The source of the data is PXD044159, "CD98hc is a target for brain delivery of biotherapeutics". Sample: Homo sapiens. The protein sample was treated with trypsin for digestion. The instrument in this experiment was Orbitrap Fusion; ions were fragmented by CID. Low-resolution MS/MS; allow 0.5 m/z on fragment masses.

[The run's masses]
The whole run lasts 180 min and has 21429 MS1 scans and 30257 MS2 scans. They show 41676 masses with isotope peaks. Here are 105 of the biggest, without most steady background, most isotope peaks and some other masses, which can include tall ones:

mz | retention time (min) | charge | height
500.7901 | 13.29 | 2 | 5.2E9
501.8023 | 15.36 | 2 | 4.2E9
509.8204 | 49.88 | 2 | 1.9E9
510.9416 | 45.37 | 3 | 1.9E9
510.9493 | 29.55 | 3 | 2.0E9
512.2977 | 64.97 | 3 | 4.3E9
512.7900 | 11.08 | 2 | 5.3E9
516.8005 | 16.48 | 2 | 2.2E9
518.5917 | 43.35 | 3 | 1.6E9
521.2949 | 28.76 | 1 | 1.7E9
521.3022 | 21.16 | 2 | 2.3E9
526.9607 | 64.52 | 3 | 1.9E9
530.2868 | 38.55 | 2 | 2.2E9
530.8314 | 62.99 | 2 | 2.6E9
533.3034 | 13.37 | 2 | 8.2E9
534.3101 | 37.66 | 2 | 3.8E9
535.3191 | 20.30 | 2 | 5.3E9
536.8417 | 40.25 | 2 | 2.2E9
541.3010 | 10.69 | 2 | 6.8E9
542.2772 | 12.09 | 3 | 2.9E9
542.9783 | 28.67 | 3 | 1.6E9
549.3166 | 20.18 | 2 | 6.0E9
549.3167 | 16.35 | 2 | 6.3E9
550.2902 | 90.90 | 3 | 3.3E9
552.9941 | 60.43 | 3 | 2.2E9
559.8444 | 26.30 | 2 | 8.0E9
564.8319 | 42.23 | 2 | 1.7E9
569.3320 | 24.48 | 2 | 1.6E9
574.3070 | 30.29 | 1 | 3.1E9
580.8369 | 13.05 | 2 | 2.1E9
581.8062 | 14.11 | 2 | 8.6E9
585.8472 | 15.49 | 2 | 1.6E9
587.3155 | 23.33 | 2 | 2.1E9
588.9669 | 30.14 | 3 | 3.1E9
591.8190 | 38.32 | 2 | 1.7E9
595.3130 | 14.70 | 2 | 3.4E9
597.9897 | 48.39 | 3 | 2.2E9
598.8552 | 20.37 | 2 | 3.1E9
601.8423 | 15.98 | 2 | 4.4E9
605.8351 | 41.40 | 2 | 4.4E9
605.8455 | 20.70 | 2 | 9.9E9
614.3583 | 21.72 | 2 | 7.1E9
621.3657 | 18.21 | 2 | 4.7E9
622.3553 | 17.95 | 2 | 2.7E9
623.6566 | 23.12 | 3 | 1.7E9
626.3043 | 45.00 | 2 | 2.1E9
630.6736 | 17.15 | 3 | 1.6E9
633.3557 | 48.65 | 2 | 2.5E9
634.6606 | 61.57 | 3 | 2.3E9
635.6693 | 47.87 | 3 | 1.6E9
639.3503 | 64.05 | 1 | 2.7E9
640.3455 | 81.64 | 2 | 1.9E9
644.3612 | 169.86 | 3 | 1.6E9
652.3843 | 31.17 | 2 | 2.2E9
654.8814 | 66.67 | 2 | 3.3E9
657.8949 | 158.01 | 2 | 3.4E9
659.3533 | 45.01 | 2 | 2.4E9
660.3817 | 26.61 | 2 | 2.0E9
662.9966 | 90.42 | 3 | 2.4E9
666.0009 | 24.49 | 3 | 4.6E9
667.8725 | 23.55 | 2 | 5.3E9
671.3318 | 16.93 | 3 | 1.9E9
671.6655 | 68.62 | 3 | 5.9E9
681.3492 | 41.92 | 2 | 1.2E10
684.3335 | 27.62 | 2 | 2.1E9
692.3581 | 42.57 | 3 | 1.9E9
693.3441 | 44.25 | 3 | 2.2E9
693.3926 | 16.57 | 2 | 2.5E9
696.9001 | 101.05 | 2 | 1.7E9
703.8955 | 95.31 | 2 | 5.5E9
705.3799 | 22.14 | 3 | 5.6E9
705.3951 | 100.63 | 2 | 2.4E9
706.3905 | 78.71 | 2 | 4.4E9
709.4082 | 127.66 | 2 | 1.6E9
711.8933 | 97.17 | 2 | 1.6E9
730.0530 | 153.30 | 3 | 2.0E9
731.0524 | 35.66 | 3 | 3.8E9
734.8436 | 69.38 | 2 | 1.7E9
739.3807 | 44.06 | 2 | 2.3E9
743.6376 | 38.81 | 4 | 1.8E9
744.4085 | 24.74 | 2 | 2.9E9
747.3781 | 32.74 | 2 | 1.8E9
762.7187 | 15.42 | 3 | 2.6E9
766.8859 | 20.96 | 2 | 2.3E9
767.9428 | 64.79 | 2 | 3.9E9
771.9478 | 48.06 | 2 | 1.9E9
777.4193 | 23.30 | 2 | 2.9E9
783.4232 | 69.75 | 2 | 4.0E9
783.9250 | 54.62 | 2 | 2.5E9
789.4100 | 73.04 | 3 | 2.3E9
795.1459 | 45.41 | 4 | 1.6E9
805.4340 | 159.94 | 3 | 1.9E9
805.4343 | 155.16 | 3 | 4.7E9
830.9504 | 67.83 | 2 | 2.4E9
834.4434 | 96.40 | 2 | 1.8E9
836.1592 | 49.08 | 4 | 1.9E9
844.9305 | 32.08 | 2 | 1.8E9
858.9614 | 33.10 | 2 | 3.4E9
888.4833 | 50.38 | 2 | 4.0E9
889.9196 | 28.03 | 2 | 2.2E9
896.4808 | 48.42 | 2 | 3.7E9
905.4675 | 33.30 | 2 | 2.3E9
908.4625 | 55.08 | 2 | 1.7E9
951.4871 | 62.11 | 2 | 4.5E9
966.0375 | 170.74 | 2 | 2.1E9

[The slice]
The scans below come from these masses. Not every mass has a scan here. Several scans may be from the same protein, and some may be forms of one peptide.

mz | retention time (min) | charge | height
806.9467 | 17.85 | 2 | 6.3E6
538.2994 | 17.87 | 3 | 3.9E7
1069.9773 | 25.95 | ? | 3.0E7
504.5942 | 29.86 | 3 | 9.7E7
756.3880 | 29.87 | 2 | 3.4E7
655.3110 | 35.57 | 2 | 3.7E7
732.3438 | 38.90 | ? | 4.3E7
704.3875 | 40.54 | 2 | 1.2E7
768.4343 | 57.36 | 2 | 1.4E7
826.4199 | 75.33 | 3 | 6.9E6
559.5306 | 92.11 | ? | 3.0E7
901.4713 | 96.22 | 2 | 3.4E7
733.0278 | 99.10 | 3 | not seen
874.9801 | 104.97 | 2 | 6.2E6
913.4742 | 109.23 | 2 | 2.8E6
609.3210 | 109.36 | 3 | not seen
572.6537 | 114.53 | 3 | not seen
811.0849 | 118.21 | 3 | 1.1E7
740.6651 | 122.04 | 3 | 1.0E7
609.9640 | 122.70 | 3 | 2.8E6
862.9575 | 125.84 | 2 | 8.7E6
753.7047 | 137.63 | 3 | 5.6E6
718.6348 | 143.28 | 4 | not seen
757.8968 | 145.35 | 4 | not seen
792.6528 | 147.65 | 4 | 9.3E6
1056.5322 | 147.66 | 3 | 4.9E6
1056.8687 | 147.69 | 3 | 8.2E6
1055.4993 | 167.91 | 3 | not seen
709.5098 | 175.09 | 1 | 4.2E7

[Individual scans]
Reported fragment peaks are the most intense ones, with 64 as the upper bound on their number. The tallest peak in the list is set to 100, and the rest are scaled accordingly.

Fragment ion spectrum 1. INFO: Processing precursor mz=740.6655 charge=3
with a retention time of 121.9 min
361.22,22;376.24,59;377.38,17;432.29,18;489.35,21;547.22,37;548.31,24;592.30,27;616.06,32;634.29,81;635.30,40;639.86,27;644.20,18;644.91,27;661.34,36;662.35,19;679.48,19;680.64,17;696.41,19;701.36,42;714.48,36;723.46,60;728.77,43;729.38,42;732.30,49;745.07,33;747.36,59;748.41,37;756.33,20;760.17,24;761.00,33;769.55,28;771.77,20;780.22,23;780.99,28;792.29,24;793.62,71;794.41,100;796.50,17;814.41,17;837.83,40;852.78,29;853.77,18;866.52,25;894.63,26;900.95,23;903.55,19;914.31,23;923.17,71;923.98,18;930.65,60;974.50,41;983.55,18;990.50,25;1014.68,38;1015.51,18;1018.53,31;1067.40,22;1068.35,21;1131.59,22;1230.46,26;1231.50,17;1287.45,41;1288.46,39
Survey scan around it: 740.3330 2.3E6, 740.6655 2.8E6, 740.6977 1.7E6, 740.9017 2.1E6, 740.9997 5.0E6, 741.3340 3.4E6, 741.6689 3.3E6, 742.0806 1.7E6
Annotation:
- y3 +SVR, 361.22
- y4 +A, 432.29
- y5 +D, 547.22
- y6 +S, 634.29
- y7 +L, 747.36
- y9 +GW, 990.50
- b5, 792.29
- b7 +C(cam)D, 1067.40
- b8 +Y, 1230.46
- b8++, 616.06
- b9 +G, 1287.45
- b9++, 644.20
- b11++ +WL, 793.62
- b12++ +S, 837.83
- b14++ +DA, 930.65
- y15-H2O++, 900.95
- b16-H2O++, 1014.68
- y6 13C, 635.30
- y7 13C, 748.41
- b8 13C, 1231.50
- b9 13C, 1288.46
Best hit: (tmt)-N(deam)GFDQC(cam)DYGWLSDASVR
Estimated probability: 80%
Also possible: (tmt)-NGFDQ(deam)C(cam)DYGWLSDASVR (20%)

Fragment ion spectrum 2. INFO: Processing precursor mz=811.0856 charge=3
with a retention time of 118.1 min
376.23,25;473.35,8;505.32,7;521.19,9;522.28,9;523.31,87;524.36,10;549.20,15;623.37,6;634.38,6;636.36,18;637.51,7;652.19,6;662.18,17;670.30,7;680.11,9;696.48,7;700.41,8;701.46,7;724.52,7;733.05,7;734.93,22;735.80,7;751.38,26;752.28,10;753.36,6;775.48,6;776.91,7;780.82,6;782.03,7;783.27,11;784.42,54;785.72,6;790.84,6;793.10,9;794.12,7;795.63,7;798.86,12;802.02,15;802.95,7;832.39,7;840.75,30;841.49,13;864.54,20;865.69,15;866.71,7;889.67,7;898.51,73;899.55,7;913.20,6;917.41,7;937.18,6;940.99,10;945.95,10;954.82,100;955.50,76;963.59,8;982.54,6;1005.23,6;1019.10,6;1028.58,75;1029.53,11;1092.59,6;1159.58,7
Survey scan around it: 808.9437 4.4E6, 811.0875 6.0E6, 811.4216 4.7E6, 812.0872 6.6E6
Annotation:
- y1 +K(tmt), 376.23
- y2 +F, 523.31
- y3 +I, 636.36
- y4 +D, 751.38
- y5 +I, 864.54
- y6 +V, 963.59
- y7 +E, 1092.59
- b13++, 734.93
- b14++ +V, 784.42
- b15++ +I, 840.75
- b16++ +D, 898.51
- b17++ +I, 954.82
- b18++ +F, 1028.58
- y2-H2O, 505.32
- y2 13C, 524.36
- y3 13C, 637.51
- y4 13C, 752.28
Best hit: NTHATTHNAYDLEVIDIFK(tmt)
Estimated probability: 90%

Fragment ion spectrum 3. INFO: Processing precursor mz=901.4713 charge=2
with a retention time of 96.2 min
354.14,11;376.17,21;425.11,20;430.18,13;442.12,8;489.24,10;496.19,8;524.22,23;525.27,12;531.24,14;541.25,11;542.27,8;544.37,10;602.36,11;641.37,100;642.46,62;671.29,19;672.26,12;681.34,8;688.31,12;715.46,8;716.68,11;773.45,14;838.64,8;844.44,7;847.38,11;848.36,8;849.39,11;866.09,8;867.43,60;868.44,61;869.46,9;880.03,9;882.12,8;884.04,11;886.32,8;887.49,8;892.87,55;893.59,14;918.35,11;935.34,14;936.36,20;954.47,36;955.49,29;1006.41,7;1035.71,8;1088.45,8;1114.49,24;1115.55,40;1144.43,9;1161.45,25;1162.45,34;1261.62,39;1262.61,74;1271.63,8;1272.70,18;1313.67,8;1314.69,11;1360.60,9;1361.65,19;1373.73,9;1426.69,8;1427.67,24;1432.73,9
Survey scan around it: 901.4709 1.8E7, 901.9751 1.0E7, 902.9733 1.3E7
Annotation:
- y1 +K(tmt), 376.17
- y3 +PA, 544.37
- y4 +P, 641.37
- y6 +PE, 867.43
- y7 +S, 954.47
- y8 +C(cam), 1114.49
- y9 +F, 1261.62
- y10 +V, 1360.60
- b4, 442.12
- b5 +V, 541.25
- b6 +F, 688.31
- b7 +C(cam), 848.36
- b8 +S, 935.34
- b10 +PE, 1161.45
- b13 +PPA, 1426.69
- y2-NH3, 430.18
- y6-H2O, 849.39
- b3-NH3, 354.14
- b4-NH3, 425.11
- b5-NH3, 524.22
- b6-NH3, 671.29
- b8-NH3, 918.35
- b10-NH3, 1144.43
- precursor-H2O++, 892.87
Best hit: QELAVFC(cam)SPEPPAK(tmt)
Estimated probability: 99%

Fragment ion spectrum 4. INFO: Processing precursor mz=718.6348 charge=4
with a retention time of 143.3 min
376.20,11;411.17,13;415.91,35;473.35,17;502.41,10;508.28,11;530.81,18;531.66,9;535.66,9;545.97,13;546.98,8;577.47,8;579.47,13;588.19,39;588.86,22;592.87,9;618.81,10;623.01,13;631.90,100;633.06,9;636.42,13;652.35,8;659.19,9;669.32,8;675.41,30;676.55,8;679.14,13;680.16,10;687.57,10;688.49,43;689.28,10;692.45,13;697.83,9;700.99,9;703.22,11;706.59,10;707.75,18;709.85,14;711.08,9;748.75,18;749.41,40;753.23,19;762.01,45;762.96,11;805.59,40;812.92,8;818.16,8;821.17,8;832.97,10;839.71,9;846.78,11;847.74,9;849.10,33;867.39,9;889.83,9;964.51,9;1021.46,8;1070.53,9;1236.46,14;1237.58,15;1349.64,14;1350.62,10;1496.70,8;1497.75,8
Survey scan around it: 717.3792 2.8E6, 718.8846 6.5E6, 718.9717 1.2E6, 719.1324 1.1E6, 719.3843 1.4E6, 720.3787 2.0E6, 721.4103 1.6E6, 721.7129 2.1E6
Annotation:
- y1 +K(tmt), 376.20
- y4++ +DPK(tmt), 473.35
- y5++ +D, 530.81
- y6++ +D, 588.19
- y7++ +S, 631.90
- y8++ +L, 688.49
- y9++ +F, 762.01
- y13+++, 652.35
- b4, 411.17
- b5 +P, 508.28
- b7 +AG, 636.42
- b13, 1236.46
- b13++, 618.81
- b14 +L, 1349.64
- b14++, 675.41
- b15 +F, 1496.70
- b15++, 748.75
- b16++ +L, 805.59
- b17++ +S, 849.10
- y3++ or b9++, 415.91
- b14 13C, 1350.62
- b15 13C, 1497.75
Best hit: IPEAPAGPPSDFGLFLSDDDPK(tmt)K(tmt)
Estimated probability: 99%

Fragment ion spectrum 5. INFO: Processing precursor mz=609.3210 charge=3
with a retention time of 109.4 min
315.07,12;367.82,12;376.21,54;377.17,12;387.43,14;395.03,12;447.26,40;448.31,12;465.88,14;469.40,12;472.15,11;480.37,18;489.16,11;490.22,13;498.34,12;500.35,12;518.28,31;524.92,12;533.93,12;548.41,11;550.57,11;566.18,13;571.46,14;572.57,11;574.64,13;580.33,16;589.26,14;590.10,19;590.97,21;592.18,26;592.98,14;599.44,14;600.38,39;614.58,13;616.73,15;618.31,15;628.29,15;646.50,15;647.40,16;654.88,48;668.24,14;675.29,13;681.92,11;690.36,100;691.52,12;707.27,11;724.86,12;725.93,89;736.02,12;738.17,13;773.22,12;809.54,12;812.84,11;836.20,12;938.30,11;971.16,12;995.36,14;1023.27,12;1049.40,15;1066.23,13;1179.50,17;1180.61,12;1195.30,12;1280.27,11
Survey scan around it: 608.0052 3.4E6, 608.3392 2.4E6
Annotation:
- y1 +K(tmt), 376.21
- y2 +A, 447.26
- y3 +A, 518.28
- y4 +E, 647.40
- b5, 580.33
- b9, 995.36
- b9++, 498.34
- b10++ +A, 533.93
- b11 +L, 1179.50
- b12++ +E, 654.88
- b13++ +A, 690.36
- b14++ +A, 725.93
- b9-H2O++, 489.16
- y1 13C, 377.17
- y2 13C, 448.31
- b11 13C, 1180.61
Best hit: FFVADTANEALEAAK(tmt)
Estimated probability: 99%

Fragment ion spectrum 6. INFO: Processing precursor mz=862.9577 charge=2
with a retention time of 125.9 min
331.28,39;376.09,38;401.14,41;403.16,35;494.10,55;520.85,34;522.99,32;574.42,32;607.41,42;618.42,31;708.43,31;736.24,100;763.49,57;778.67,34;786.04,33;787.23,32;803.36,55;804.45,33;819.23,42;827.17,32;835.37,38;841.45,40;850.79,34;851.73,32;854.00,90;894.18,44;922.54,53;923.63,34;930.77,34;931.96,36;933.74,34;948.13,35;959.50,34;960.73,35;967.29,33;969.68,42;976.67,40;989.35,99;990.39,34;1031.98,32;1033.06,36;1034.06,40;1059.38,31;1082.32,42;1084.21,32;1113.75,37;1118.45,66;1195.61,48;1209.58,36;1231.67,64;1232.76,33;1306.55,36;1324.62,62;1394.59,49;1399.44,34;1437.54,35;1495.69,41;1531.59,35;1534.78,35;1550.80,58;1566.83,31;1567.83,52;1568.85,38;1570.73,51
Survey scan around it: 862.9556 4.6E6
Annotation:
- y3 +LLR, 401.14
- y6 +C(cam)LE, 803.36
- y8 +GE, 989.35
- y9 +E, 1118.45
- y10 +L, 1231.67
- y11 +Y, 1394.59
- b1 +(tmt)-T, 331.28
- b2 +Y, 494.10
- b3 +L, 607.41
- b4 +E, 736.24
- b6 +GE, 922.54
- b7 +C(cam), 1082.32
- b8 +L, 1195.61
- b9 +E, 1324.62
- b10 +L, 1437.54
- b11 +L, 1550.80
- precursor-H2O++, 854.00
- y6 13C, 804.45
- b6 13C, 923.63
- y8 13C, 990.39
- y10 13C, 1232.76
Best hit: (tmt)-TYLEGEC(cam)LELLR
Estimated probability: 99%

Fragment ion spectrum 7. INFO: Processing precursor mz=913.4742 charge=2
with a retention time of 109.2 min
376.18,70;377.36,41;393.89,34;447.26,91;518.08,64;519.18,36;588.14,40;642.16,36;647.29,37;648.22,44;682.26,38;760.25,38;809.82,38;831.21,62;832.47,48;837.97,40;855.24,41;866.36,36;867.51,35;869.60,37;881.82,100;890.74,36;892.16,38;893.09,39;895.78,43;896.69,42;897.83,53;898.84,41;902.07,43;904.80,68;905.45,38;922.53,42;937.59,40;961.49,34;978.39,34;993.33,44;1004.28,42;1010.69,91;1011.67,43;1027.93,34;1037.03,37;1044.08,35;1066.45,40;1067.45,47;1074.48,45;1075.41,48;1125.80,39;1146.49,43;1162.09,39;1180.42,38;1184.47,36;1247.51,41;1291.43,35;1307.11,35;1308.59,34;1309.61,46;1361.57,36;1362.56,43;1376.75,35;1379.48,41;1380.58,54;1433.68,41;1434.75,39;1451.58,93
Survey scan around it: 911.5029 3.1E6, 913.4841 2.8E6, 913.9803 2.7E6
The same neutral mass as scan 5, in a different charge state and at about the same time. Recurring here: scan 5's y1, y2 and y4.
Annotation:
- y1 +K(tmt), 376.18
- y2 +A, 447.26
- y4 +EA, 647.29
- y5 +L, 760.25
- y8 +NEA, 1074.48
- y11 +DTA, 1361.57
- b8, 866.36
- b10 +EA, 1066.45
- b12 +LE, 1308.59
- b13 +A, 1379.48
Best hit: FFVADTANEALEAAK(tmt)
Estimated probability: 90%

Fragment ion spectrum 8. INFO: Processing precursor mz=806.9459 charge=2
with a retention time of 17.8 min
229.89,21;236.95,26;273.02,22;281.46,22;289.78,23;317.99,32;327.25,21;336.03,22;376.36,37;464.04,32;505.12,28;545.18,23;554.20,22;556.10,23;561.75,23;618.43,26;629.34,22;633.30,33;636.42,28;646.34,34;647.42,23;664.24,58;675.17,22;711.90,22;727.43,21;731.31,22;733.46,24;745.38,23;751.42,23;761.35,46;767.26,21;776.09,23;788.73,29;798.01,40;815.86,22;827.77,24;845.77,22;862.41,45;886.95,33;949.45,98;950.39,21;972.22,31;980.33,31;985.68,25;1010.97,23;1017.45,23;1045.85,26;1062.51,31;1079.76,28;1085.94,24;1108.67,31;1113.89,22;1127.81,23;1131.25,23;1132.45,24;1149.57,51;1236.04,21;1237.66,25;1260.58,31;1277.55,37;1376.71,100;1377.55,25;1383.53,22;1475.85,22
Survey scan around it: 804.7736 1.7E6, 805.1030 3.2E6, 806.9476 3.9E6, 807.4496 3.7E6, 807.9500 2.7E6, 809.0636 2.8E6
Annotation:
- y2 +EK(tmt), 505.12
- y3 +Q, 633.30
- y4 +Q, 761.35
- y5 +T, 862.41
- y6 +S, 949.45
- y7 +I, 1062.51
- y8 +S, 1149.57
- y9 +Q, 1277.55
- y10 +V, 1376.71
- y11 +V, 1475.85
- b2 +HV, 236.95
- b3 +V, 336.03
- b4 +Q, 464.04
- b6 +SI, 664.24
- b7 +S, 751.42
- b9 +TQ, 980.33
- b11 +QE, 1237.66
- y9-NH3, 1260.58
- b6-H2O, 646.34
- b7++ or y1, 376.36
- precursor-H2O++, 798.01
- y6 13C, 950.39
- y10 13C, 1377.55
Best hit: HVVQSISTQQEK(tmt)
Estimated probability: 99%

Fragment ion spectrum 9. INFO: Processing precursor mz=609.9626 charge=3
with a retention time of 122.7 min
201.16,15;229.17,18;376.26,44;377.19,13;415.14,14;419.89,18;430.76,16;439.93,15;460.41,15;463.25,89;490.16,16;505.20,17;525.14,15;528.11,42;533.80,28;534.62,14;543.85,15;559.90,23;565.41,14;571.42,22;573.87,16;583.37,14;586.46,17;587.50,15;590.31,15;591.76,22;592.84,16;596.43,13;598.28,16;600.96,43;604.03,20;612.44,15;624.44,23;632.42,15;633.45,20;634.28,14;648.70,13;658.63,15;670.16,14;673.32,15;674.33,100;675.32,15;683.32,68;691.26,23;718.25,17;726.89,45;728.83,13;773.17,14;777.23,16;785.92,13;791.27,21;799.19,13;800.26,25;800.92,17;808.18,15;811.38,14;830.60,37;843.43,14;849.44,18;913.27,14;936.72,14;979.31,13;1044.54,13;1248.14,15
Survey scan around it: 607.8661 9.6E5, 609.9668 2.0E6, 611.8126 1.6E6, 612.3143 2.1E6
Annotation:
- y1 +K(tmt), 376.26
- y2 +S, 463.25
- y8++, 490.16
- y13++, 800.26
- b2 +DI, 229.17
- b5 +PNM, 571.42
- b6 +F, 718.25
- b7 +M, 849.44
- b11++, 590.31
- b13++ +SV, 683.32
- b14++ +S, 726.89
- y4-NH3, 632.42
- b13-H2O++, 674.33
- a2, 201.16
- precursor-H2O+++, 604.03
- y1 13C, 377.19
Best hit: DIPNMFMDSAGSVSK(tmt)
Estimated probability: 99%

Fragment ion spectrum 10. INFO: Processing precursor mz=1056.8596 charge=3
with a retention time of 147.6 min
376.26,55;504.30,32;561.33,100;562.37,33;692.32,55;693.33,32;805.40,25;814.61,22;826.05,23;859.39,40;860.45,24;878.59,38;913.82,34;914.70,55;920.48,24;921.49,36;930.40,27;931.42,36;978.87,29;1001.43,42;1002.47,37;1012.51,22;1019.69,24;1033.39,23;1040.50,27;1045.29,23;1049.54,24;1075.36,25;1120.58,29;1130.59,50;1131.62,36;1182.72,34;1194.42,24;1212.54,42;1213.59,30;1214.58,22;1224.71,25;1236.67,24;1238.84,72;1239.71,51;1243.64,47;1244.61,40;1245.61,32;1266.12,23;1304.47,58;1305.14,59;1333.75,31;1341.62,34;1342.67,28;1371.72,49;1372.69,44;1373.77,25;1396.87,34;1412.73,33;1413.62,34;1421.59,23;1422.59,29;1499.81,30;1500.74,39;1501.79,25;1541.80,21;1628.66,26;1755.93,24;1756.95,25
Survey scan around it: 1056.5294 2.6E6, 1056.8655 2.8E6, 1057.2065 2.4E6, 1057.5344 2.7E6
Annotation:
- y1 +K(tmt), 376.26
- y2 +Q, 504.30
- y3 +G, 561.33
- y4 +M, 692.32
- y5 +L, 805.40
- y6 +D, 920.48
- y7 +E, 1049.54
- y8 +Y, 1212.54
- y9 +E, 1341.62
- y10 +A, 1412.73
- y15++, 1019.69
- b7, 931.42
- b12, 1500.74
- b13 +Q, 1628.66
- b15++ +QA, 914.70
- b16++ +E, 978.87
- b19++ +YED, 1182.72
- b20++ +L, 1238.84
- b21++ +M, 1304.47
- y12-H2O++, 826.05
- y3 13C, 562.37
- y4 13C, 693.33
- y8 13C, 1213.59
- y9 13C, 1342.67
- y10 13C, 1413.62
- b12 13C, 1501.79
Best hit: (tmt)-EQ(deam)TTGLAAELQQQQAEYEDLMGQK(tmt)
Estimated probability: 25%
Also possible: (tmt)-EQTTGLAAELQQQQ(deam)AEYEDLMGQK(tmt) (20%); (tmt)-EQTTGLAAELQ(deam)QQQAEYEDLMGQK(tmt) (15%); (tmt)-EQTTGLAAELQQ(deam)QQAEYEDLMGQK(tmt) (15%)

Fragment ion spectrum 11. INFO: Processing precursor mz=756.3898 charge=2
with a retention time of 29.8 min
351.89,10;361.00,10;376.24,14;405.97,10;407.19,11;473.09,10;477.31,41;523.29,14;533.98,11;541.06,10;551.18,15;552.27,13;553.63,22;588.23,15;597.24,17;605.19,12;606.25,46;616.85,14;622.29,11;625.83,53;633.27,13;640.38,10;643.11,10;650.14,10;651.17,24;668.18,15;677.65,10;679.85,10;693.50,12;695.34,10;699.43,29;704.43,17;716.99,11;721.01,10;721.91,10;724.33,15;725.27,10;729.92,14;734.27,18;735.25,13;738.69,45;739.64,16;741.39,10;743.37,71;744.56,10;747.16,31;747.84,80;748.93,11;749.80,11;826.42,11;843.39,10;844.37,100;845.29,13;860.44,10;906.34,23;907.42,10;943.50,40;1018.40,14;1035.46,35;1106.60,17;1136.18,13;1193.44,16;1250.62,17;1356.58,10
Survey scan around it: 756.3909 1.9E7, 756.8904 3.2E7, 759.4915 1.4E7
Annotation:
- y1 +K(tmt), 376.24
- y2 +T, 477.31
- y3 +E, 606.25
- y4 +H, 743.37
- y5 +T, 844.37
- y6 +V, 943.50
- y7 +Y, 1106.60
- y8++ +S, 597.24
- y9 +G, 1250.62
- y9++, 625.83
- y10++ +F, 699.43
- b6, 668.18
- b8 +TH, 906.34
- b9 +E, 1035.46
- y5-H2O, 826.42
- b5-H2O, 551.18
- b6-NH3, 651.17
- b9-NH3, 1018.40
- precursor-H2O++, 747.16
- y4 13C, 744.56
- y5 13C, 845.29
- b8 13C, 907.42
Best hit: NFGSYVTHETK(tmt)
Estimated probability: 99%

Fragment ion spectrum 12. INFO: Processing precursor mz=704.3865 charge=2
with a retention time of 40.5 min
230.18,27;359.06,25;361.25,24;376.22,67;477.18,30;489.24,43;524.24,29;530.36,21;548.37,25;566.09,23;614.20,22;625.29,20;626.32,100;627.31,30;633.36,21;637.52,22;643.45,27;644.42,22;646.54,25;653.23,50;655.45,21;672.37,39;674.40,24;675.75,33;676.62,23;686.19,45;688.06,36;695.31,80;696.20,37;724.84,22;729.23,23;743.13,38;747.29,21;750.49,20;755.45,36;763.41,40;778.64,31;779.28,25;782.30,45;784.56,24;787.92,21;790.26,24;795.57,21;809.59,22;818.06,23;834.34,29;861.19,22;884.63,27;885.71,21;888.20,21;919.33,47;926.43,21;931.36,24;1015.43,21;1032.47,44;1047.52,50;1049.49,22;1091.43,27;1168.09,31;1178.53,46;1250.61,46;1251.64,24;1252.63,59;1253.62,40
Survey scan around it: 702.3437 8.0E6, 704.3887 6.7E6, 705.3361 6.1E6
Annotation:
- y1 +K(tmt), 376.22
- y2 +L, 489.24
- y3 +H, 626.32
- y4 +E, 755.45
- y6 +YE, 1047.52
- b1 +(tmt)-M, 361.25
- b2 +Y, 524.24
- b3 +E, 653.23
- b4 +E, 782.30
- b5 +H, 919.33
- b6 +L, 1032.47
- a3, 625.29
- precursor-H2O++, 695.31
- y3 13C, 627.31
Best hit: (tmt)-MYEEHLK(tmt)
Estimated probability: 99%

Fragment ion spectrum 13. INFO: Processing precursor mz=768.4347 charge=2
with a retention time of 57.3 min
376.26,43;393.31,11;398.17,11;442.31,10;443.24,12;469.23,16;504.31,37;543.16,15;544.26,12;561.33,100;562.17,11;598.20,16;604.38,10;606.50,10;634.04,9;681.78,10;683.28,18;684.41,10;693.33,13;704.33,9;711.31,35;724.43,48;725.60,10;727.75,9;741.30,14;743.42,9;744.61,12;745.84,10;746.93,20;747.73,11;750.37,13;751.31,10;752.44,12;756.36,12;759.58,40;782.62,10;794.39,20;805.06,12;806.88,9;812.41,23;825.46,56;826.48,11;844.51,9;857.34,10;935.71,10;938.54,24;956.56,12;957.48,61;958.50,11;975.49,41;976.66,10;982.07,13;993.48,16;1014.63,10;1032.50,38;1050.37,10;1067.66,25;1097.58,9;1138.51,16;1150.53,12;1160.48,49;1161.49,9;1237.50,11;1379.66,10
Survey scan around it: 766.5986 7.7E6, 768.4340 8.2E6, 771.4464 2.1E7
Annotation:
- y1 +K(tmt), 376.26
- y2 +Q, 504.31
- y3 +G, 561.33
- y4 +Y, 724.43
- y5 +T, 825.46
- y6 +I, 938.54
- y7 +E, 1067.66
- y8 +A, 1138.51
- b4, 398.17
- b5 +A, 469.23
- b6 +E, 598.20
- b7 +I, 711.31
- b8 +T, 812.41
- b9 +Y, 975.49
- b10 +G, 1032.50
- b11 +Q, 1160.48
- b7-H2O, 693.33
- b8-H2O, 794.39
- b9-H2O, 957.48
- precursor-H2O++, 759.58
- y3 13C, 562.17
- y4 13C, 725.60
- y5 13C, 826.48
- b9 13C, 976.66
- b11 13C, 1161.49
Best hit: VAQVAEITYGQK(tmt)
Estimated probability: 99%

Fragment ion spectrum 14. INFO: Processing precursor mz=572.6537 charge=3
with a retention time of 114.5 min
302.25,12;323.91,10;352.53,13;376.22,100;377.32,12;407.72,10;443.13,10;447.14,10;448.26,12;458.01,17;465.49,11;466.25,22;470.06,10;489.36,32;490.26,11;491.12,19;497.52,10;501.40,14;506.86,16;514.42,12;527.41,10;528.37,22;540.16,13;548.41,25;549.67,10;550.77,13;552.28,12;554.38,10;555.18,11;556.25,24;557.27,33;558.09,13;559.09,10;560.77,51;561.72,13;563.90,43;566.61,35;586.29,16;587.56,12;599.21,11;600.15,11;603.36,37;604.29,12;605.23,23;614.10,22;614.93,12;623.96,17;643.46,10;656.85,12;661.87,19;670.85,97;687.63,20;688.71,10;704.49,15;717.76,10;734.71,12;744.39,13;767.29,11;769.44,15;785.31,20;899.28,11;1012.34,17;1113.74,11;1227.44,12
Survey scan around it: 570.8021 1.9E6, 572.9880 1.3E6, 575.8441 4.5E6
Annotation:
- y1 +K(tmt), 376.22
- y2 +I, 489.36
- y3 +N, 603.36
- y3++, 302.25
- y4 +T, 704.49
- y6++ +NL, 466.25
- y8++ +EW, 623.96
- y10++ +IQ, 744.39
- b5, 599.21
- b6 +W, 785.31
- b8++ +NL, 506.86
- b9++ +T, 557.27
- b11++ +NI, 670.85
- y3-NH3, 586.29
- b6-H2O, 767.29
- b9-H2O++, 548.41
- b10-H2O++, 605.23
- b11-H2O++, 661.87
- precursor-H2O+++, 566.61
- y1 13C, 377.32
- y2 13C, 490.26
- y3 13C, 604.29
Best hit: EVIQEWNLTNIK(tmt)
Estimated probability: 99%

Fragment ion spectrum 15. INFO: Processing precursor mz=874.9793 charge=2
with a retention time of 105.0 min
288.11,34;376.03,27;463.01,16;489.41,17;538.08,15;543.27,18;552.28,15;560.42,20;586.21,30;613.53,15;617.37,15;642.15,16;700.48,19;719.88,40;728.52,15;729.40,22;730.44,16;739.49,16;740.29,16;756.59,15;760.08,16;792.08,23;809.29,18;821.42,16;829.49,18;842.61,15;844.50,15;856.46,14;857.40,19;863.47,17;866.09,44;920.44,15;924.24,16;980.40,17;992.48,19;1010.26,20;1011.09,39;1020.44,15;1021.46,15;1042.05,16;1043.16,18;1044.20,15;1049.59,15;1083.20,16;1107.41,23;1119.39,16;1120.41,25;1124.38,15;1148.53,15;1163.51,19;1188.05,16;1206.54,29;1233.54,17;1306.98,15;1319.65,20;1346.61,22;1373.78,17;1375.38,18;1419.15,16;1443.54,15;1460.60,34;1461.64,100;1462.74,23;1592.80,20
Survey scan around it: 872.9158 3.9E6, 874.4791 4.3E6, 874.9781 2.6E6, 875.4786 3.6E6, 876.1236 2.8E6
Annotation:
- y1 +K(tmt), 376.03
- y2 +L, 489.41
- y3 +P, 586.21
- y4 +N, 700.48
- y5 +E, 829.49
- y6 +Y, 992.48
- y7 +D, 1107.41
- y8 +V, 1206.54
- y9 +I, 1319.65
- b5, 543.27
- b6 +V, 642.15
- b8 +DY, 920.44
- b9 +E, 1049.59
- b10 +N, 1163.51
- b12 +PL, 1373.78
- b7-NH3, 740.29
- precursor-H2O++, 866.09
Best hit: LGQMIVDYENPLK(tmt)
Estimated probability: 99%

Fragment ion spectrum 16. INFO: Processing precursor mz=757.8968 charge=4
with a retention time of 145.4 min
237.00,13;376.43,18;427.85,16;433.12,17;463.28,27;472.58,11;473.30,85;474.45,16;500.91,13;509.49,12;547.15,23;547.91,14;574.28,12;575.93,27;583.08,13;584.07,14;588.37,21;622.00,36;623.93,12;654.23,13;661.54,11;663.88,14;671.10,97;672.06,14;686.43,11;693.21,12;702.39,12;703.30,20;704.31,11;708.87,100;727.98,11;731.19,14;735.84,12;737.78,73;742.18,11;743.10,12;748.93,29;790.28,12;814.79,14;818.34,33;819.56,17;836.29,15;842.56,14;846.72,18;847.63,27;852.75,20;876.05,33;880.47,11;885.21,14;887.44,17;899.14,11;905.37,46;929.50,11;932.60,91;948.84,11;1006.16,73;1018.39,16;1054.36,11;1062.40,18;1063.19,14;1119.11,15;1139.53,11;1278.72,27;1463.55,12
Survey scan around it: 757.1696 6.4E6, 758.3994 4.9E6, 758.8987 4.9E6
Annotation:
- y2 +PK(tmt), 473.30
- y3 +D, 588.37
- y4 +D, 703.30
- y5 +D, 818.34
- y6 +S, 905.37
- y7 +L, 1018.39
- b5++, 427.85
- b6++ +A, 463.28
- b9++ +PAG, 575.93
- b14++, 847.63
- b15++ +G, 876.05
- b16++ +L, 932.60
- b17++ +F, 1006.16
- b18++ +L, 1062.40
- y6-H2O, 887.44
- y9 or b22++, 1278.72
- y2 13C, 474.45
- y4 13C, 704.31
Best hit: (tmt)-ERIPEAPAGPPSDFGLFLSDDDPK(tmt)
Estimated probability: 99%

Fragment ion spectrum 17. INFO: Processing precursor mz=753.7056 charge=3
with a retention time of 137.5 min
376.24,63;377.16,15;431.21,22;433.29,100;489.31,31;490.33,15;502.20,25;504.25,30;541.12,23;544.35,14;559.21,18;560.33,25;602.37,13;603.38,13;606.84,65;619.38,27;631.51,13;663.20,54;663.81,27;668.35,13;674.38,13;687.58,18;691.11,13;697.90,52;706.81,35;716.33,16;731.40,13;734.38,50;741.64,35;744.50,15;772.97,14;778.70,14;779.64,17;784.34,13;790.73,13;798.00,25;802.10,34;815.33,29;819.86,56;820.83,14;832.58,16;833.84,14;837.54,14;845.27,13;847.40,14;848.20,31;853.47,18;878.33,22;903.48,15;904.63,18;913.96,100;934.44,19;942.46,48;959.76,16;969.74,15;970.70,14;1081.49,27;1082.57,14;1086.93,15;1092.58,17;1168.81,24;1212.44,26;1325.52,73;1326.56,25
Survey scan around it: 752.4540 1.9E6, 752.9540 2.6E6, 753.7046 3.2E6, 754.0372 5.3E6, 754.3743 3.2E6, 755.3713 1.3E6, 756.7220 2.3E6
Annotation:
- y1 +K(tmt), 376.24
- y2 +G, 433.29
- y3 +A, 504.25
- y4 +D, 619.38
- y5 +D, 734.38
- y6 +L, 847.40
- y7 +S, 934.44
- b7, 1081.49
- b8 +M, 1212.44
- b8++, 606.84
- b9 +I, 1325.52
- b9++, 663.20
- b10++ +S, 706.81
- b13++ +LDD, 878.33
- b14++ +A, 913.96
- b15++ +G, 942.46
- y5-H2O, 716.33
- b10-H2O++, 697.90
- y1 13C, 377.16
- b7 13C, 1082.57
- b9 13C, 1326.56
Best hit: (tmt)-GNC(cam)EDYLMISLDDAGK(tmt)
Estimated probability: 99%

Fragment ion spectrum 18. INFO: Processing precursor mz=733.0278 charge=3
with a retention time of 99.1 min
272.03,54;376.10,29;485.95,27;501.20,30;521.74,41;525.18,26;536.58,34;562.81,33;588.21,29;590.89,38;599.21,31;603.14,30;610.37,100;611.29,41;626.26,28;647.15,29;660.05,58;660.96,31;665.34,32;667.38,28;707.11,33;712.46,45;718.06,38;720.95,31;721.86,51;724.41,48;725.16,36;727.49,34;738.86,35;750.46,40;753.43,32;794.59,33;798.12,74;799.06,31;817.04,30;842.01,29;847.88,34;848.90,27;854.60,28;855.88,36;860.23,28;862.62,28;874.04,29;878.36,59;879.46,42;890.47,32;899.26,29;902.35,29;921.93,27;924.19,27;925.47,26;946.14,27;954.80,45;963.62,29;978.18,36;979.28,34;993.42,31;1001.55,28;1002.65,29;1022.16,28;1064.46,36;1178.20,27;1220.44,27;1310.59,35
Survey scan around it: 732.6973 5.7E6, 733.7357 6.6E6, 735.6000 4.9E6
Annotation:
- y2 +PR, 272.03
- y5 +TDD, 603.14
- y6 +F, 750.46
- y8 +VQ(deam), 978.18
- y10++ +AM(ox), 599.21
- y12++ +QV, 712.46
- y16++, 899.26
- b3 +(tmt)-IGT, 501.20
- b7, 902.35
- b8 +V, 1001.55
- b9++ +A, 536.58
- b10++ +M(ox), 610.37
- b11++ +V, 660.05
- b12++ +Q(deam), 724.41
- b13++ +F, 798.12
- b16++ +TDD, 963.62
Best hit: (tmt)-IGTDGTQVAM(ox)VQ(deam)FTDDPR
Estimated probability: 95%

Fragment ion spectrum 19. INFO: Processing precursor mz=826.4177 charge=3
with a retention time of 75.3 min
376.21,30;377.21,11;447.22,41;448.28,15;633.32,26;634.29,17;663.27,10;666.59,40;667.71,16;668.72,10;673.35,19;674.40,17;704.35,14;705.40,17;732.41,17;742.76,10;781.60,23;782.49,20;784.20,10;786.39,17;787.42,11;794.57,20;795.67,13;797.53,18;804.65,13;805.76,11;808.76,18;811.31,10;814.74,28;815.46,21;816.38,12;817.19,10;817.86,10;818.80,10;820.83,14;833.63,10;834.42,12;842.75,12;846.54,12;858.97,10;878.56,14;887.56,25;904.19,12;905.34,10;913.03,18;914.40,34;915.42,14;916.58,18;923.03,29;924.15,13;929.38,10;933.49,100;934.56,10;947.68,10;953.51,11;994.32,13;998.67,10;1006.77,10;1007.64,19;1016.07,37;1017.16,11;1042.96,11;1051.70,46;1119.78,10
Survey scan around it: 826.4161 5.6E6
Annotation:
- y1 +K(tmt), 376.21
- y2 +A, 447.22
- y3 +W, 633.32
- y4 +A, 704.35
- y13++, 846.54
- b4, 673.35
- b5 +I, 786.39
- b6 +Q, 914.40
- b14++, 887.56
- b15++ +A, 923.03
- b16++ +W, 1016.07
- b17++ +A, 1051.70
- y1 13C, 377.21
- y2 13C, 448.28
- b5 13C, 787.42
- b6 13C, 915.42
Best hit: (tmt)-DQTVIQN(deam)TDGNNNEAWAK(tmt)
Estimated probability: 30%
Also possible: (tmt)-DQTVIQNTDGN(deam)NNEAWAK(tmt) (25%); (tmt)-DQTVIQNTDGNN(deam)NEAWAK(tmt) (20%); (tmt)-DQTVIQ(deam)NTDGNNNEAWAK(tmt) (15%)

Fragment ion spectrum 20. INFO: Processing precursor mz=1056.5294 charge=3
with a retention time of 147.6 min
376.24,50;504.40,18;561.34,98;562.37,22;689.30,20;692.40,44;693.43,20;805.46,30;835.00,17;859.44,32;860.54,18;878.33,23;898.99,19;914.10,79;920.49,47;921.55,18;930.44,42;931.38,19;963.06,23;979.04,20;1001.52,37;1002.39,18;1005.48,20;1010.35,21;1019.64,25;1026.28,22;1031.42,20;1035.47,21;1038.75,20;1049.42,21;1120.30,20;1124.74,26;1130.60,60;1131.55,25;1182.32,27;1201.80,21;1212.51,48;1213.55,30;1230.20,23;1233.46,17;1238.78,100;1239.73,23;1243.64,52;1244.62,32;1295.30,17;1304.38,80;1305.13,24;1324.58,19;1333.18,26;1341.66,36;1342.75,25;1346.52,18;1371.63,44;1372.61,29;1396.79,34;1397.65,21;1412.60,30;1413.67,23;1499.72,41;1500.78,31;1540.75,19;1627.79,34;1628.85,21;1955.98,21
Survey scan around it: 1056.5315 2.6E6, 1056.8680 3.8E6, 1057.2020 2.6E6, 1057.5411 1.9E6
Annotation:
- y1 +K(tmt), 376.24
- y2 +Q, 504.40
- y3 +G, 561.34
- y4 +M, 692.40
- y5 +L, 805.46
- y6 +D, 920.49
- y7 +E, 1049.42
- y8 +Y, 1212.51
- y9 +E, 1341.66
- y10 +A, 1412.60
- y11 +Q, 1540.75
- y12++ +Q, 835.00
- y13++ +Q, 898.99
- y14++ +Q, 963.06
- y15++ +L, 1019.64
- b4, 689.30
- b6 +GL, 859.44
- b7 +A, 930.44
- b8 +A, 1001.52
- b9 +E, 1130.60
- b10 +L, 1243.64
- b11 +Q, 1371.63
- b12 +Q, 1499.72
- b13 +Q, 1627.79
- b14++ +Q, 878.33
- b15++ +A, 914.10
- b16 +E, 1955.98
- b18++ +YE, 1124.74
- b19++ +D, 1182.32
- b20++ +L, 1238.78
- b21++ +M, 1304.38
- b23++ +GQ, 1396.79
- y7-H2O, 1031.42
- y9-NH3, 1324.58
- b21-H2O++, 1295.30
- y3 13C, 562.37
- y4 13C, 693.43
- b6 13C, 860.54
- y6 13C, 921.55
- b7 13C, 931.38
- b8 13C, 1002.39
- b9 13C, 1131.55
- y8 13C, 1213.55
- b10 13C, 1244.62
- y9 13C, 1342.75
- b11 13C, 1372.61
- y10 13C, 1413.67
- b12 13C, 1500.78
- b13 13C, 1628.85
Best hit: (tmt)-EQTTGLAAELQQQQAEYEDLMGQK(tmt)
Estimated probability: 90%

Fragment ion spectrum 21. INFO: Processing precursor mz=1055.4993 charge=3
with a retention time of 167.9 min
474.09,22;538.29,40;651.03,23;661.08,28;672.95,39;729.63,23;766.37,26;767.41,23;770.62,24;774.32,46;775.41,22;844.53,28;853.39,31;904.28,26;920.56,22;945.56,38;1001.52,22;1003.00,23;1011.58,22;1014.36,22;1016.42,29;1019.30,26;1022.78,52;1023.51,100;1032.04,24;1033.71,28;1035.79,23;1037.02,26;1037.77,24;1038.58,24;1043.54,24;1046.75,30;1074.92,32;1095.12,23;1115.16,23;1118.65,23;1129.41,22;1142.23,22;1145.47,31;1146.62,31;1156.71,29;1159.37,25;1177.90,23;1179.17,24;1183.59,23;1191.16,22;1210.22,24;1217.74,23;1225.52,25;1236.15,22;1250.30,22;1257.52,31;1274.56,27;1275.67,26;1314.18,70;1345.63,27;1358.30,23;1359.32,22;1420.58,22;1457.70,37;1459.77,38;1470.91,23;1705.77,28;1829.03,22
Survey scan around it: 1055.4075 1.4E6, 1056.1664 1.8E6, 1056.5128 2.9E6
Annotation:
- y4, 538.29
- y6 +DI, 766.37
- y7 +S, 853.39
- y8 +Y, 1016.42
- y9 +E, 1145.47
- y10 +E, 1274.56
- y11 +A, 1345.63
- y12 +N, 1459.77
- b5, 774.32
- b11, 1457.70
- b13 +TF, 1705.77
- b17++, 1074.92
- b18++ +Y, 1156.71
- b20++ +SD, 1257.52
- b21++ +I, 1314.18
- y17-H2O++, 1023.51
- b13-H2O++, 844.53
- b16-H2O++, 1001.52
- b19-H2O++, 1191.16
- b5 13C, 775.41
- y10 13C, 1275.67
Best hit: (tmt)-AFVNLPTENELTFNAEEYSDISEM(ox)R
Estimated probability: 99%

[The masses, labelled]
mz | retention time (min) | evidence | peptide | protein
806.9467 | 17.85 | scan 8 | HVVQSISTQQEK(tmt) | ATP5PB
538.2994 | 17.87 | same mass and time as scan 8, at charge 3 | HVVQSISTQQEK(tmt) | ATP5PB
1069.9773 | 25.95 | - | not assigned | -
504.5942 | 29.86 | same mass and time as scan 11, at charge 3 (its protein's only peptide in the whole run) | NFGSYVTHETK(tmt) | DYNLL2 (or a close relative) (rests on one peptide)
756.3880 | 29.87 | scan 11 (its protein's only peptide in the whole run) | NFGSYVTHETK(tmt) | DYNLL2 (or a close relative) (rests on one peptide)
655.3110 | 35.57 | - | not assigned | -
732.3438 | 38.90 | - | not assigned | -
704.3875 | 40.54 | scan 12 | (tmt)-MYEEHLK(tmt) | ERH
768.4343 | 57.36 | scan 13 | VAQVAEITYGQK(tmt) | ERLIN2
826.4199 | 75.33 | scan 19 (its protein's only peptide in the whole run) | (tmt)-DQTVIQN(deam)TDGNNNEAWAK(tmt) (site uncertain) | TF of Bos taurus, a contaminant (rests on one peptide)
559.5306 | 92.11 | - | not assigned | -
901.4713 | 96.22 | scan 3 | QELAVFC(cam)SPEPPAK(tmt) | TLN1
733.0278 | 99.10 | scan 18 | (tmt)-IGTDGTQVAM(ox)VQ(deam)FTDDPR | COL14A1
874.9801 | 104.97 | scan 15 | LGQMIVDYENPLK(tmt) | NCKAP1
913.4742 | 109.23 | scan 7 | FFVADTANEALEAAK(tmt) | SUCLG2
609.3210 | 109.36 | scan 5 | FFVADTANEALEAAK(tmt) | SUCLG2
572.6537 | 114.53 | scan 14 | EVIQEWNLTNIK(tmt) | TLN1
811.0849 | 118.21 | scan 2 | NTHATTHNAYDLEVIDIFK(tmt) | PARP1
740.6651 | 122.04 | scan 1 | (tmt)-N(deam)GFDQC(cam)DYGWLSDASVR (site uncertain) | VCAN
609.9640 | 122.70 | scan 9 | DIPNMFMDSAGSVSK(tmt) | ERLIN2
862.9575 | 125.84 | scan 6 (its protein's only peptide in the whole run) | (tmt)-TYLEGEC(cam)LELLR | HLA-F (rests on one peptide)
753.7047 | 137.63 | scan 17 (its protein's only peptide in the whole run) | (tmt)-GNC(cam)EDYLMISLDDAGK(tmt) | ZFX (rests on one peptide)
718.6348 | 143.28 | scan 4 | IPEAPAGPPSDFGLFLSDDDPK(tmt)K(tmt) | TLN1
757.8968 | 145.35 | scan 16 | (tmt)-ERIPEAPAGPPSDFGLFLSDDDPK(tmt) | TLN1
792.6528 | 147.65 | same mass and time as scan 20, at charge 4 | (tmt)-EQTTGLAAELQQQQAEYEDLMGQK(tmt) | GRIPAP1
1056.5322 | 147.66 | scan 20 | (tmt)-EQTTGLAAELQQQQAEYEDLMGQK(tmt) | GRIPAP1
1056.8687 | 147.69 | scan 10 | (tmt)-EQ(deam)TTGLAAELQQQQAEYEDLMGQK(tmt) (only a guess) | GRIPAP1, if the peptide is right
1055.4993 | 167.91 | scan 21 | (tmt)-AFVNLPTENELTFNAEEYSDISEM(ox)R | NCKAP1
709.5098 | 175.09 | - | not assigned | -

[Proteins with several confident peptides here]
- Scans 3, 4, 14 and 16: 4 peptides of Talin-1 (TLN1, Q9Y490). These scans cover residues 34-58, 346-357 and 2155-2168 of its 2541 residues.
- Scans 9 and 13: 2 peptides of Erlin-2 (ERLIN2, O94905). These scans cover residues 221-232 and 300-314 of its 339 residues.
- Scans 15 and 21: 2 peptides of Nck-associated protein 1 (NCKAP1, Q9Y2A7). These scans cover residues 178-190 and 813-837 of its 1128 residues.